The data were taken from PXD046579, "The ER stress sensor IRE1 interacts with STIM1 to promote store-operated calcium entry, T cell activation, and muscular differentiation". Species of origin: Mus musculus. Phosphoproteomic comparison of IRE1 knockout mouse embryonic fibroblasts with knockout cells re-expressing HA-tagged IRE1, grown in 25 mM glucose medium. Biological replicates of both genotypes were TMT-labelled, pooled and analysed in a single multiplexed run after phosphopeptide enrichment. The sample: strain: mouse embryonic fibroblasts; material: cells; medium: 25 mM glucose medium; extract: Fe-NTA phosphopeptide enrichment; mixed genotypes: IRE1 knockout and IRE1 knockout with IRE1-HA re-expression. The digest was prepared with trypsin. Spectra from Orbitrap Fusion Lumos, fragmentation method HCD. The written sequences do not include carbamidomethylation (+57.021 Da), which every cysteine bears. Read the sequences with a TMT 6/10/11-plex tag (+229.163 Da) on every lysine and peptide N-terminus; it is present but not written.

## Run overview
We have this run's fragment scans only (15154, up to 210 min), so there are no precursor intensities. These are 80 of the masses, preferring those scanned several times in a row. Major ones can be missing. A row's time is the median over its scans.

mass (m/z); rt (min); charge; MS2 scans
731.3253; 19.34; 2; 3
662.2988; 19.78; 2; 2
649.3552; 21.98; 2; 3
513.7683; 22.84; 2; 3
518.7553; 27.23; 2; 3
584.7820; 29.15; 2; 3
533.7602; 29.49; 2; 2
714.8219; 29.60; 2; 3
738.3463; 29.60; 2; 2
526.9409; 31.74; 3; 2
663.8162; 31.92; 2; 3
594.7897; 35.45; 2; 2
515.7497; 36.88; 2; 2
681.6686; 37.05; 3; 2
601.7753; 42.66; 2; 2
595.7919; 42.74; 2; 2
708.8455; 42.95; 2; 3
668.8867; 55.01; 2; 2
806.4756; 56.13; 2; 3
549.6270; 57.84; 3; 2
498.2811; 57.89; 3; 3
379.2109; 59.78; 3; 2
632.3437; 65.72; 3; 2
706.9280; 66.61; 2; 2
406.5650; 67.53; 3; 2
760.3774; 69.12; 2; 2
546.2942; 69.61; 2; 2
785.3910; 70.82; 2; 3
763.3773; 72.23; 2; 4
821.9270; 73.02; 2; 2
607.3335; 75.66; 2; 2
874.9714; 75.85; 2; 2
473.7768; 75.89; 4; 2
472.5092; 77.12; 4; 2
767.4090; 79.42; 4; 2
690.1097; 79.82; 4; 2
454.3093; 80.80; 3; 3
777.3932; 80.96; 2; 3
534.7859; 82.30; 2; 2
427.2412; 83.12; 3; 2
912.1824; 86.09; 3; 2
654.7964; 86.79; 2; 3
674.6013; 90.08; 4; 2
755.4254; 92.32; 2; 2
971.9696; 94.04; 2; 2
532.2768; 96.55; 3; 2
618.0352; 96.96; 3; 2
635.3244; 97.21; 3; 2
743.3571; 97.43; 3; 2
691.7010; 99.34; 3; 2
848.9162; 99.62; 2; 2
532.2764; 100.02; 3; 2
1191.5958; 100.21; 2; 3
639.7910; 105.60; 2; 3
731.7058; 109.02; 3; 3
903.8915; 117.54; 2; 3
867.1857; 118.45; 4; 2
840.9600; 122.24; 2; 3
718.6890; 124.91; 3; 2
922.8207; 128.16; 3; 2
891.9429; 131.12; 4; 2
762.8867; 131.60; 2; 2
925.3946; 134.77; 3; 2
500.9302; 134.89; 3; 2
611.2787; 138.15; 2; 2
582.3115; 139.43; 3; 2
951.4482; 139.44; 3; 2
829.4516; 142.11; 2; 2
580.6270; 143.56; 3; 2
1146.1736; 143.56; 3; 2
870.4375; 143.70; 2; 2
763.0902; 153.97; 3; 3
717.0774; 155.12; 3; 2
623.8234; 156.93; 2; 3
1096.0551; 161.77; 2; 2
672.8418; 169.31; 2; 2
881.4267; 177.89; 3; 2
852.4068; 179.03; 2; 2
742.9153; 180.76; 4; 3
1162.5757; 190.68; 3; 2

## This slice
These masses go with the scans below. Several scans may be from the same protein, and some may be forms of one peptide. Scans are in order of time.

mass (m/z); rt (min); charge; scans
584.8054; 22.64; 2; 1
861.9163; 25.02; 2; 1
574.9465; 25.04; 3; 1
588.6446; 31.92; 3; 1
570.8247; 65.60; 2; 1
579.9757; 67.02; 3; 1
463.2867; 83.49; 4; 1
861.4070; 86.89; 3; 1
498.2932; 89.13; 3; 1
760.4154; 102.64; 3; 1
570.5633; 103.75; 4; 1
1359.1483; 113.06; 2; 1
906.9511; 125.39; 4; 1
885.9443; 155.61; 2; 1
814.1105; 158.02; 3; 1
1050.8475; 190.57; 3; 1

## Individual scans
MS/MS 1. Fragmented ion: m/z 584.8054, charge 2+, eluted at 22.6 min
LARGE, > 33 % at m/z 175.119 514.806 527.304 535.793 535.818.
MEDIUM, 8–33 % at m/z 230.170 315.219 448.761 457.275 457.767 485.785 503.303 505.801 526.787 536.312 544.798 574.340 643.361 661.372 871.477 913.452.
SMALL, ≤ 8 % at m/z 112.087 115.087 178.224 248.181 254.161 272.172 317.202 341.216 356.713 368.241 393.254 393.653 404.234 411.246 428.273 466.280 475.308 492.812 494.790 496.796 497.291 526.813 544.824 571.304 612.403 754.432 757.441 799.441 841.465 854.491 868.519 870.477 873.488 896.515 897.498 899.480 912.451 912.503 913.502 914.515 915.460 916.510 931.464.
Ions assigned:
m/z 175.119: y1
m/z 428.273: y3
m/z 317.202: b1
m/z 404.234: b2
m/z 503.303: b3
m/z 574.340: b4
m/z 411.246: y3-NH3
m/z 497.291: y4-H3PO4
m/z 754.432: y7-H3PO4
m/z 643.361: b5-H3PO4
m/z 896.515: b7-H3PO4
m/z 448.761: b7-H3PO4++
m/z 475.308: a3
m/z 535.818: p-H3PO4++
m/z 112.087: imm R-NH3
m/z 230.170: tag ion
Shortlist: {"SSVAS(+79.97)PRR": 0.99}
Protein: Microtubule-associated protein 2 (Map2, P20357)

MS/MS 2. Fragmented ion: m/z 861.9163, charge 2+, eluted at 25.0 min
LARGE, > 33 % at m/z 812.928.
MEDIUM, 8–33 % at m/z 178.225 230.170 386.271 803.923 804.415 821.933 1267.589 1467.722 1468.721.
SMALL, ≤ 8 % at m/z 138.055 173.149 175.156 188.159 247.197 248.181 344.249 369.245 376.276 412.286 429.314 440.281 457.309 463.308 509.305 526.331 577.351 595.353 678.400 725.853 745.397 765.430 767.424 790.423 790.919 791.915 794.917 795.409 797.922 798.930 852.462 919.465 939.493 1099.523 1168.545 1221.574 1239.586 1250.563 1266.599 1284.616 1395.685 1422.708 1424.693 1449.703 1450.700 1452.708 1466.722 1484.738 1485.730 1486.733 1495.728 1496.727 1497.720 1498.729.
Ions assigned:
m/z 376.276: y1
m/z 463.308: y2
m/z 577.351: y4
m/z 678.400: y5
m/z 765.430: y6
m/z 852.462: y7
m/z 939.493: y8
m/z 1099.523: y9
m/z 386.271: b1
m/z 457.309: b2
m/z 1168.545: y10-H3PO4
m/z 1239.586: y11-H3PO4
m/z 440.281: b2-NH3
m/z 526.331: b3-H3PO4
m/z 429.314: a2
m/z 812.928: p-H3PO4++
m/z 230.170: tag ion
Shortlist: {"RAS(+79.97)CSSSTGGSK": 0.99}
Protein: Glycogen [starch] synthase, muscle (Gys1, Q9Z1E4)

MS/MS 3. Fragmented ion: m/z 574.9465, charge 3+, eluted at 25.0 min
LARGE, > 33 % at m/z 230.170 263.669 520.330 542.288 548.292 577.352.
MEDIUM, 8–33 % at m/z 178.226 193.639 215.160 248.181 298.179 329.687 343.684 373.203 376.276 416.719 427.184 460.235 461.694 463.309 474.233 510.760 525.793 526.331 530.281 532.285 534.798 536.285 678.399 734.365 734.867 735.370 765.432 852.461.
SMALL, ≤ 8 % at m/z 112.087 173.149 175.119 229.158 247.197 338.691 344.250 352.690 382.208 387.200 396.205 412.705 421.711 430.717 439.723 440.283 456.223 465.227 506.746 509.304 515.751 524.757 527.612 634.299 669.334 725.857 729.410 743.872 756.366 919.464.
Same neutral mass as scan 2, at another charge and at about the same time. Shared peaks include that scan's y1, y2, y4, y5, y6 and y7.
Ions assigned:
m/z 376.276: y1
m/z 463.309: y2
m/z 520.330: y3
m/z 577.352: y4
m/z 678.399: y5
m/z 765.432: y6
m/z 852.461: y7
m/z 193.639: b1++
m/z 229.158: b2++
m/z 440.283: b2-NH3
m/z 526.331: b3-H3PO4
m/z 263.669: b3-H3PO4++
m/z 343.684: b4-H3PO4++
m/z 387.200: b5-H3PO4++
m/z 427.184: b5-H2O++
m/z 430.717: b6-H3PO4++
m/z 474.233: b7-H3PO4++
m/z 524.757: b8-H3PO4++
m/z 542.288: p-H3PO4+++
m/z 112.087: imm R-NH3
m/z 230.170: tag ion
Shortlist: {"RAS(+79.97)CSSSTGGSK": 0.95}
Protein: Glycogen [starch] synthase, muscle (Gys1, Q9Z1E4)

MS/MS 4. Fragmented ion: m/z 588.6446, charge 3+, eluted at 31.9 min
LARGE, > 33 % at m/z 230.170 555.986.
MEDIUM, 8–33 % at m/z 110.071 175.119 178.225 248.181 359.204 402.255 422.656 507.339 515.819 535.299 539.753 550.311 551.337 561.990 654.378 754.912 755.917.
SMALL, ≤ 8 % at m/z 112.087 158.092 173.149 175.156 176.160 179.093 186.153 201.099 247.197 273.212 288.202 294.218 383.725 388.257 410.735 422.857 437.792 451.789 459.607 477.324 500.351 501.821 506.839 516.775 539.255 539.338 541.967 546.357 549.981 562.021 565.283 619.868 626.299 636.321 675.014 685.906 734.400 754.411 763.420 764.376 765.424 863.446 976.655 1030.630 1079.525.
Ions assigned:
m/z 175.119: y1
m/z 359.204: y3
m/z 294.218: b1++
m/z 402.255: b3++
m/z 451.789: b4++
m/z 1030.630: b5
m/z 515.819: b5++
m/z 551.337: b6++
m/z 619.868: b7++
m/z 158.092: y1-NH3
m/z 565.283: y5-H3PO4
m/z 636.321: y6-H3PO4
m/z 764.376: y7-H3PO4
m/z 863.446: y8-H3PO4
m/z 1079.525: y10-H3PO4
m/z 654.378: b8-H3PO4++
m/z 555.986: p-H3PO4+++
m/z 110.071: imm H
m/z 112.087: imm R-NH3
m/z 230.170: tag ion
Shortlist: {"KSEVQAHS(+79.97)PSR": 0.99}
Protein: Microtubule-associated protein 2 (Map2, P20357)

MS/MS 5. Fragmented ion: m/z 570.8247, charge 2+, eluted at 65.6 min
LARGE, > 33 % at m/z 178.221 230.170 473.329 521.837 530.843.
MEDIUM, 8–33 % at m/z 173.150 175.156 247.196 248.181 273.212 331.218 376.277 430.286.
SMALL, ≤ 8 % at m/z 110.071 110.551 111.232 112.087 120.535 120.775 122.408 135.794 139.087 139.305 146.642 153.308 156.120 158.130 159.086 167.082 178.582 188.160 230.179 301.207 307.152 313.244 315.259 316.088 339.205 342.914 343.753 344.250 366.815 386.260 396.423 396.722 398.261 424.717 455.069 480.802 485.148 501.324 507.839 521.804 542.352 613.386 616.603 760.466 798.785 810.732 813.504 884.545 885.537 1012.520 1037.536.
Ions assigned: no assignments
Shortlist: no peptide assigned

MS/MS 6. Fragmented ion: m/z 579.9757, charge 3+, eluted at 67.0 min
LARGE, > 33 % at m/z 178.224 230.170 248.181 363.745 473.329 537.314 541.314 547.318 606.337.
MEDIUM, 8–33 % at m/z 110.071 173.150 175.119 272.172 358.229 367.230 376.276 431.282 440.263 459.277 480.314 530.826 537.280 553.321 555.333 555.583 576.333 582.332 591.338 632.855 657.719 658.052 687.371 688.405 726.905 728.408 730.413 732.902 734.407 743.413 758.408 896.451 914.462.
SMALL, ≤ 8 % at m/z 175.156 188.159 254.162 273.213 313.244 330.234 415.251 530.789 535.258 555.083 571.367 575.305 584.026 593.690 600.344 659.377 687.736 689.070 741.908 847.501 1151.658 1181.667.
Ions assigned:
m/z 376.276: y1
m/z 473.329: y2
m/z 363.745: y4++
m/z 358.229: b1
m/z 459.277: b2
m/z 687.371: b4
m/z 758.408: b5
m/z 1181.667: y9-H3PO4
m/z 591.338: y9-H3PO4++
m/z 914.462: b7-H3PO4
m/z 330.234: a1
m/z 431.282: a2
m/z 659.377: a4
m/z 730.413: a5
m/z 547.318: p-H3PO4+++
m/z 230.170: tag ion
Shortlist: {"QTPMASS(+79.97)PRPK": 0.90, "QTPMAS(+79.97)SPRPK": 0.10}
The peaks do not settle the modification site.
Protein: Heterochromatin protein 1-binding protein 3 (Hp1bp3, Q3TEA8)

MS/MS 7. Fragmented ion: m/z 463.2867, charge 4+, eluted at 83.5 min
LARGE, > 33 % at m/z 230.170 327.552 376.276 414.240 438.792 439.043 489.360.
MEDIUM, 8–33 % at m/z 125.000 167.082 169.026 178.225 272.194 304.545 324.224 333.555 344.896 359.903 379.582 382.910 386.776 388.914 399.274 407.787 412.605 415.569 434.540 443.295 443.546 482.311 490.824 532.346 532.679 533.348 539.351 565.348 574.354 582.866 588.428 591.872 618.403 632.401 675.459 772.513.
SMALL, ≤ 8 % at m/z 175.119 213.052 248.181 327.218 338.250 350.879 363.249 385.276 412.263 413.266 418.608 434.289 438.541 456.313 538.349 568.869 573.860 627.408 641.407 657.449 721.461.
Ions assigned:
m/z 376.276: y1
m/z 489.360: y2
m/z 588.428: y3
m/z 675.459: y4
m/z 772.513: y5
m/z 407.787: b3++
m/z 272.194: b3+++
m/z 456.313: b4++
m/z 304.545: b4+++
m/z 657.449: y4-H2O
m/z 399.274: b3-NH3++
m/z 490.824: b5-H3PO4++
m/z 539.351: b6-H3PO4++
m/z 582.866: b7-H3PO4++
m/z 632.401: b8-H3PO4++
m/z 438.792: p-H3PO4++++
m/z 230.170: tag ion
m/z 439.043: p-H3PO4++++ iso1
Shortlist: {"KARPS(+79.97)PSVIK": 0.99}
Protein: Heterochromatin protein 1-binding protein 3 (Hp1bp3, Q3TEA8)

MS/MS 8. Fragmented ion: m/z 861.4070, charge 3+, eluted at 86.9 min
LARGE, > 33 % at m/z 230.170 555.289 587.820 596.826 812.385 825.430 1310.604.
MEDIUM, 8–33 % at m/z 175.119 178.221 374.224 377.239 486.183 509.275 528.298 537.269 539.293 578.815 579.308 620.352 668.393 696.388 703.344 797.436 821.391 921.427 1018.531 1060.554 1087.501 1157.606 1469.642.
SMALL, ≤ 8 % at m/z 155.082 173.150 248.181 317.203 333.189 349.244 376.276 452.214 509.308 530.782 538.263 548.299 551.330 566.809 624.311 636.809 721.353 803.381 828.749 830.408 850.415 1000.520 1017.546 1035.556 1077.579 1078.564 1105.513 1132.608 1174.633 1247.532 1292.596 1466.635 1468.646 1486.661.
Ions assigned:
m/z 175.119: y1
m/z 555.289: y5
m/z 636.809: y11++
m/z 317.203: b1
m/z 374.224: b2
m/z 528.298: b4
m/z 696.388: b6
m/z 825.430: b7
m/z 1310.604: b12
m/z 538.263: y5-NH3
m/z 624.311: y6-H3PO4
m/z 1077.579: y10-H3PO4
m/z 539.293: y10-H3PO4++
m/z 1174.633: y11-H3PO4
m/z 587.820: y11-H3PO4++
m/z 830.408: y16-H3PO4++
m/z 1292.596: b12-H2O
m/z 668.393: a6
m/z 797.436: a7
m/z 828.749: p-H3PO4+++
m/z 155.082: int(GP)
m/z 452.214: int(PGPAE)
m/z 486.183: int(PGSED)
m/z 551.330: int(PPLSR)
m/z 230.170: tag ion
Shortlist: {"SGPGPAEPGSEDPPLSRS(+79.97)PGPER": 0.90}
Protein: Egl nine homolog 1 (Egln1, Q91YE3)

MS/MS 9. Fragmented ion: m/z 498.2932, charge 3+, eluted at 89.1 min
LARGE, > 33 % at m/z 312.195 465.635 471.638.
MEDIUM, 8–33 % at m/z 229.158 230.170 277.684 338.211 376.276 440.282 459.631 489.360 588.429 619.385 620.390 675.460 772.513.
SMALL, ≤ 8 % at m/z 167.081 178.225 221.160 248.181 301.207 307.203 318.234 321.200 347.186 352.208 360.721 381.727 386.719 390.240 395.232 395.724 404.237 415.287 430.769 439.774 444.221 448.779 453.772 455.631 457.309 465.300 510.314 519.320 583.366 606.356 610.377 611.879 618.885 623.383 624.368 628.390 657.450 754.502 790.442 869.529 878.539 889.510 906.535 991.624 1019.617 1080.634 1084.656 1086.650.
Against scan 7, the neutral mass is about 357.26 Da lighter. Shared peaks include that scan's y1, y2, y3, y4 and y5. Moved by the same mass, divided by the ion's charge: that scan's b3++ to 229.158 (b2++ here), b4++ to 277.684 (b3++ here).
Ions assigned:
m/z 376.276: y1
m/z 489.360: y2
m/z 588.429: y3
m/z 675.460: y4
m/z 772.513: y5
m/z 301.207: b1
m/z 457.309: b2
m/z 229.158: b2++
m/z 277.684: b3++
m/z 657.450: y4-H2O
m/z 754.502: y5-H2O
m/z 440.282: b2-NH3
m/z 623.383: b4-H3PO4
m/z 312.195: b4-H3PO4++
m/z 360.721: b5-H3PO4++
m/z 404.237: b6-H3PO4++
m/z 444.221: b6-H2O++
m/z 906.535: b7-H3PO4
m/z 453.772: b7-H3PO4++
m/z 1019.617: b8-H3PO4
m/z 510.314: b8-H3PO4++
m/z 465.635: p-H3PO4+++
m/z 230.170: tag ion
Shortlist: {"ARPS(+79.97)PSVIK": 0.99}
Protein: Heterochromatin protein 1-binding protein 3 (Hp1bp3, Q3TEA8)

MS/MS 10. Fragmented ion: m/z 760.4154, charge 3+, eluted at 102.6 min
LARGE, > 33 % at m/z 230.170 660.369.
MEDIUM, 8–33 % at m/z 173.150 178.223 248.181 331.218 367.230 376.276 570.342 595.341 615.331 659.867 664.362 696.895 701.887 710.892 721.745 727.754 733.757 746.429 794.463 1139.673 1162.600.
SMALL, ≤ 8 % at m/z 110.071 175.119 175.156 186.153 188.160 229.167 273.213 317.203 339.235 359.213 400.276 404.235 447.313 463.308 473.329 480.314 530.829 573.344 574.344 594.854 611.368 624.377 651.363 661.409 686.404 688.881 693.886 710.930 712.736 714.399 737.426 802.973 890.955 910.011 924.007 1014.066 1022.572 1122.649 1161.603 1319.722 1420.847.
Ions assigned:
m/z 376.276: y1
m/z 463.308: y2
m/z 661.409: y4
m/z 1139.673: y8
m/z 570.342: y8++
m/z 1420.847: y11
m/z 710.930: y11++
m/z 367.230: b1
m/z 480.314: b2
m/z 595.341: b3
m/z 1122.649: y8-NH3
m/z 664.362: b4-H3PO4
m/z 339.235: a1
m/z 727.754: p-H3PO4+++
m/z 573.344: int(PPAIPP)
m/z 110.071: imm H
m/z 230.170: tag ion
Shortlist: {"HLDS(+79.97)PPAIPPRQPTSK": 0.99}
Protein: Son of sevenless homolog 1 (Sos1, Q62245)

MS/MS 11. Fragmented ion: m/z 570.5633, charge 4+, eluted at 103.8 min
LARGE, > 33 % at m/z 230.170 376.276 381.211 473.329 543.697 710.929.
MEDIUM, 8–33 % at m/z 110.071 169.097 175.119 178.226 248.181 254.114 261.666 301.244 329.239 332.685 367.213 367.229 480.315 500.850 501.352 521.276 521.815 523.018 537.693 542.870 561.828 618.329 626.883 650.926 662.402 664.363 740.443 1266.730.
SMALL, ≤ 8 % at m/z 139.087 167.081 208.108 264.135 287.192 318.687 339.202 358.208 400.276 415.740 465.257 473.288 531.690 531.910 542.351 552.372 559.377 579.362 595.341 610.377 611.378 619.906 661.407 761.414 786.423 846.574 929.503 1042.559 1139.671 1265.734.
Same neutral mass as scan 10, at another charge. Recurring here: that scan's b1, b2, b3, y1, y4, y8 and y11++.
Ions assigned:
m/z 376.276: y1
m/z 661.407: y4
m/z 473.288: y6++
m/z 521.815: y7++
m/z 1139.671: y8
m/z 626.883: y9++
m/z 662.402: y10++
m/z 710.929: y11++
m/z 367.229: b1
m/z 480.315: b2
m/z 595.341: b3
m/z 561.828: y8-NH3++
m/z 664.363: b4-H3PO4
m/z 332.685: b4-H3PO4++
m/z 761.414: b5-H3PO4
m/z 381.211: b5-H3PO4++
m/z 929.503: b7-H3PO4
m/z 465.257: b7-H3PO4++
m/z 169.097: int(PA)
m/z 110.071: imm H
m/z 230.170: tag ion
Shortlist: {"HLDS(+79.97)PPAIPPRQPTSK": 0.99}
Protein: Son of sevenless homolog 1 (Sos1, Q62245)

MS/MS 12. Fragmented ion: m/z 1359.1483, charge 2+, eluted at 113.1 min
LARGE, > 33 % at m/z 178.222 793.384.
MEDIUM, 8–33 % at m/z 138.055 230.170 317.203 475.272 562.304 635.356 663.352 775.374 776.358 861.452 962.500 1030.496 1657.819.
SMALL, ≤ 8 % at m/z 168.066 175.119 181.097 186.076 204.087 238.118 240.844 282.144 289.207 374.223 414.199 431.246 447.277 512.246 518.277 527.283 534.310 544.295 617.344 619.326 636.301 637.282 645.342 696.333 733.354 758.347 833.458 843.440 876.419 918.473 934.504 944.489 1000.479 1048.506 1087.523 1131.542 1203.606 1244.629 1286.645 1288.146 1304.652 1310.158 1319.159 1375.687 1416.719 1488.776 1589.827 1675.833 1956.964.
Ions assigned:
m/z 175.119: y1
m/z 512.246: y4
m/z 696.333: y6
m/z 793.384: y7
m/z 317.203: b1
m/z 374.223: b2
m/z 475.272: b3
m/z 562.304: b4
m/z 663.352: b5
m/z 861.452: b7
m/z 962.500: b8
m/z 1203.606: b11
m/z 1304.652: b12
m/z 1375.687: b13
m/z 1488.776: b14
m/z 1589.827: b15
m/z 775.374: y7-H2O
m/z 776.358: y7-NH3
m/z 876.419: y8-H3PO4
m/z 1030.496: y10-H3PO4
m/z 1131.542: y11-H3PO4
m/z 1244.629: y12-H3PO4
m/z 1416.719: y14-H3PO4
m/z 1657.819: y17-H3PO4
m/z 1956.964: y20-H3PO4
m/z 544.295: b4-H2O
m/z 645.342: b5-H2O
m/z 843.440: b7-H2O
m/z 944.489: b8-H2O
m/z 1286.645: b12-H2O
m/z 289.207: a1
m/z 447.277: a3
m/z 534.310: a4
m/z 635.356: a5
m/z 833.458: a7
m/z 934.504: a8
m/z 1310.158: p-H3PO4++
m/z 282.144: int(PPS)
m/z 414.199: int(PGSTA)
m/z 527.283: int(PGSTAI)
m/z 230.170: tag ion
Shortlist: {"SGTSTPTTPGSTAITPGT(+79.97)PPSYSSR": 0.98}
Protein: Microtubule-associated protein 2 (Map2, P20357)

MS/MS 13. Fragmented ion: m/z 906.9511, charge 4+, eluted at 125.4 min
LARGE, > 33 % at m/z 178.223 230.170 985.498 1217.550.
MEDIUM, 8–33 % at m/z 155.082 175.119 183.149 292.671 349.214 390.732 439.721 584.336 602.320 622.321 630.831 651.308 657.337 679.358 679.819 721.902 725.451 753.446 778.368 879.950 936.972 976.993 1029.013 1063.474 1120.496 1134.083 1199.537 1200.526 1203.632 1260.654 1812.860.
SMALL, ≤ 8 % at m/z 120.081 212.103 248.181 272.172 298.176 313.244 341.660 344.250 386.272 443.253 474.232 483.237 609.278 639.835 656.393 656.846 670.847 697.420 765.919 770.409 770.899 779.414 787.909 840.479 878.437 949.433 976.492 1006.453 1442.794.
Ions assigned:
m/z 175.119: y1
m/z 778.368: y8
m/z 949.433: y11
m/z 1006.453: y12
m/z 1063.474: y13
m/z 1120.496: y14
m/z 1217.550: y15
m/z 609.278: y15++
m/z 787.909: y16++
m/z 879.950: y18++
m/z 936.972: y20++
m/z 985.498: y21++
m/z 657.337: y21+++
m/z 1029.013: y22++
m/z 1134.083: y24++
m/z 386.272: b1
m/z 341.660: b3++
m/z 651.308: b9++
m/z 679.819: b10++
m/z 1199.537: y15-H2O
m/z 1200.526: y15-NH3
m/z 976.492: y21-H2O++
m/z 584.336: b3-H3PO4
m/z 292.671: b3-H3PO4++
m/z 697.420: b4-H3PO4
m/z 349.214: b4-H3PO4++
m/z 878.437: b5-H2O
m/z 439.721: b5-H2O++
m/z 443.253: b6-H3PO4++
m/z 483.237: b6-H2O++
m/z 1203.632: b9-H3PO4
m/z 602.320: b9-H3PO4++
m/z 1260.654: b10-H3PO4
m/z 630.831: b10-H3PO4++
m/z 679.358: b11-H3PO4++
m/z 779.414: b13-H3PO4++
m/z 155.082: int(GP)
m/z 212.103: int(PGG)
m/z 298.176: int(PLS)
m/z 753.446: int(PGGPSK)
m/z 120.081: imm F
m/z 230.170: tag ion
m/z 976.993: y21-H2O++ iso1
Shortlist: {"RES(+79.97)LTSFGNGPLSPGGPSKPGGGGGGPGSSSTSR": 0.99}
Protein: Inositol 1,4,5-trisphosphate-gated calcium channel ITPR1 (Itpr1, P11881)

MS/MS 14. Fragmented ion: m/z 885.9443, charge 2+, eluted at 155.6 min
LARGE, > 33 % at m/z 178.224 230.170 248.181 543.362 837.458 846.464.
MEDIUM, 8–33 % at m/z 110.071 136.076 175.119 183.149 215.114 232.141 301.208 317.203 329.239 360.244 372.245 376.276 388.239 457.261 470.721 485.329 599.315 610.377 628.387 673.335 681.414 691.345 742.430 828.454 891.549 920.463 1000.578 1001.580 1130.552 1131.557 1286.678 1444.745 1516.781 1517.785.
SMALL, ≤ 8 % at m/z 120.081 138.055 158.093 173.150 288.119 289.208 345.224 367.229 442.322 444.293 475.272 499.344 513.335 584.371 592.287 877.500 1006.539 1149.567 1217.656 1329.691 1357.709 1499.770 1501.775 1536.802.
Ions assigned:
m/z 175.119: y1
m/z 232.141: y2
m/z 345.224: y3
m/z 444.293: y4
m/z 543.362: y5
m/z 1000.578: y10
m/z 317.203: b1
m/z 388.239: b2
m/z 475.272: b3
m/z 158.093: y1-NH3
m/z 215.114: y2-NH3
m/z 457.261: b3-H2O
m/z 673.335: b5-H3PO4
m/z 1130.552: b10-H3PO4
m/z 289.208: a1
m/z 360.244: a2
m/z 288.119: int(TAD)
m/z 230.170: tag ion
Shortlist: {"SAST(+79.97)DLGTADVVLGR": 0.85, "SAS(+79.97)TDLGTADVVLGR": 0.15}
The peaks do not settle the modification site.
Protein: R3H domain-containing protein 2 (R3hdm2, Q80TM6)

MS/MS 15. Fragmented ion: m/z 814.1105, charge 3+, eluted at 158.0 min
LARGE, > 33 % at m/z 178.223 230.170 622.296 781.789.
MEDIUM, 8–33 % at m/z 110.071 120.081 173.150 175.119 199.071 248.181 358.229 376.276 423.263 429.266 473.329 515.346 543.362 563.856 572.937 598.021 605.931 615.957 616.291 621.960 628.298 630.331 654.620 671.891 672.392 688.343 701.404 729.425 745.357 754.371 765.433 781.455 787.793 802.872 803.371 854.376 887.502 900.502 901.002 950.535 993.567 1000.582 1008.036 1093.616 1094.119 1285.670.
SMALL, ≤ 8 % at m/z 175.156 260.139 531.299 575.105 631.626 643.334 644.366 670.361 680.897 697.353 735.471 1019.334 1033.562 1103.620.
Against scan 14, this peptide measures about 669.44 Da heavier. Recurring here: that scan's y1, y5 and y10.
Ions assigned:
m/z 175.119: y1
m/z 543.362: y5
m/z 729.425: y7
m/z 887.502: y9
m/z 1000.582: y10
m/z 358.229: b1
m/z 429.266: b2
m/z 1285.670: y13-H3PO4
m/z 643.334: y13-H3PO4++
m/z 901.002: y16-H3PO4++
m/z 563.856: b7-H3PO4++
m/z 671.891: b9-H3PO4++
m/z 900.502: b14-H3PO4++
m/z 781.455: p-H3PO4+++
m/z 230.170: tag ion
m/z 672.392: b9-H3PO4++ iso1
Shortlist: {"QALKSAS(+79.97)TDLGTADVVLGR": 0.55, "QALKS(+79.97)ASTDLGTADVVLGR": 0.30, "QALKSAST(+79.97)DLGTADVVLGR": 0.15}
The peaks do not settle the modification site.
Protein: R3H domain-containing protein 2 (R3hdm2, Q80TM6)

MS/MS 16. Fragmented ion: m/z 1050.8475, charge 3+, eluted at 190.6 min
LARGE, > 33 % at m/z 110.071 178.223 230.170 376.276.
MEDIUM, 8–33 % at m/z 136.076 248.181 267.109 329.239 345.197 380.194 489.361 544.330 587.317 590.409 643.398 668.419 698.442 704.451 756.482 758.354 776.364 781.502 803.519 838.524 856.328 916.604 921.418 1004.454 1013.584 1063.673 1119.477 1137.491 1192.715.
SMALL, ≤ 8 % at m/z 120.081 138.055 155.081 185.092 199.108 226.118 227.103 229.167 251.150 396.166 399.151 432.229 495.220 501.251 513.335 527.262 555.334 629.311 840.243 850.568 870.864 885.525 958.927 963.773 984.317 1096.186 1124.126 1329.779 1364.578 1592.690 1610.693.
Ions assigned:
m/z 376.276: y1
m/z 489.361: y2
m/z 590.409: y3
m/z 704.451: y4
m/z 803.519: y5
m/z 916.604: y6
m/z 1063.673: y7
m/z 1192.715: y8
m/z 1329.779: y9
m/z 345.197: b1
m/z 432.229: b2
m/z 856.328: b5
m/z 501.251: b3-H3PO4
m/z 629.311: b4-H3PO4
m/z 758.354: b5-H3PO4
m/z 921.418: b6-H3PO4
m/z 1137.491: b8-H3PO4
m/z 1610.693: b13-H3PO4
m/z 251.150: int(LH)
m/z 267.109: int(HE)
m/z 380.194: int(LHE)
m/z 495.220: int(DLHE)
m/z 527.262: int(LHEF)
m/z 110.071: imm H
m/z 120.081: imm F
m/z 136.076: imm Y
m/z 230.170: tag ion
Shortlist: {"DSS(+79.97)QEYTDSTGIDLHEFLVNTLK": 0.95}
Protein: R3H domain-containing protein 2 (R3hdm2, Q80TM6)

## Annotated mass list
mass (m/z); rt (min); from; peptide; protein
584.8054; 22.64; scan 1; SSVAS(+79.97)PRR; Map2
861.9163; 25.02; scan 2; RAS(+79.97)CSSSTGGSK; Gys1
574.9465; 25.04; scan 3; RAS(+79.97)CSSSTGGSK; Gys1
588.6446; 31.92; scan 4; KSEVQAHS(+79.97)PSR; Map2
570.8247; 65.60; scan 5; unassigned; -
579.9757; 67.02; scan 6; QTPMASS(+79.97)PRPK (site uncertain); Hp1bp3
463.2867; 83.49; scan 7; KARPS(+79.97)PSVIK; Hp1bp3
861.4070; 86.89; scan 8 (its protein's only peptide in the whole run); SGPGPAEPGSEDPPLSRS(+79.97)PGPER; Egln1 (rests on one peptide)
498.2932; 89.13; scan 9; ARPS(+79.97)PSVIK; Hp1bp3
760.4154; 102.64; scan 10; HLDS(+79.97)PPAIPPRQPTSK; Sos1
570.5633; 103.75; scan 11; HLDS(+79.97)PPAIPPRQPTSK; Sos1
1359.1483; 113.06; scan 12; SGTSTPTTPGSTAITPGT(+79.97)PPSYSSR; Map2
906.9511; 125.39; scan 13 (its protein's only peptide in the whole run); RES(+79.97)LTSFGNGPLSPGGPSKPGGGGGGPGSSSTSR; Itpr1 (rests on one peptide)
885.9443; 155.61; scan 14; SAST(+79.97)DLGTADVVLGR (site uncertain); R3hdm2
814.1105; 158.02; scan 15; QALKSAS(+79.97)TDLGTADVVLGR (site uncertain); R3hdm2
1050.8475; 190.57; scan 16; DSS(+79.97)QEYTDSTGIDLHEFLVNTLK; R3hdm2

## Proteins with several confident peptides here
- Scans 1, 4 and 12: 3 peptides of Microtubule-associated protein 2 (Map2, P20357). These scans cover residues 1478-1488, 1592-1616 and 1787-1794 of its 1828 residues.
- Scans 6, 7 and 9: 3 peptides of Heterochromatin protein 1-binding protein 3 (Hp1bp3, Q3TEA8). These scans cover residues 152-162 and 509-518 of its 554 residues.
- Scans 14, 15 and 16: 3 peptides of R3H domain-containing protein 2 (R3hdm2, Q80TM6). These scans cover residues 141-163 and 917-935 of its 1044 residues.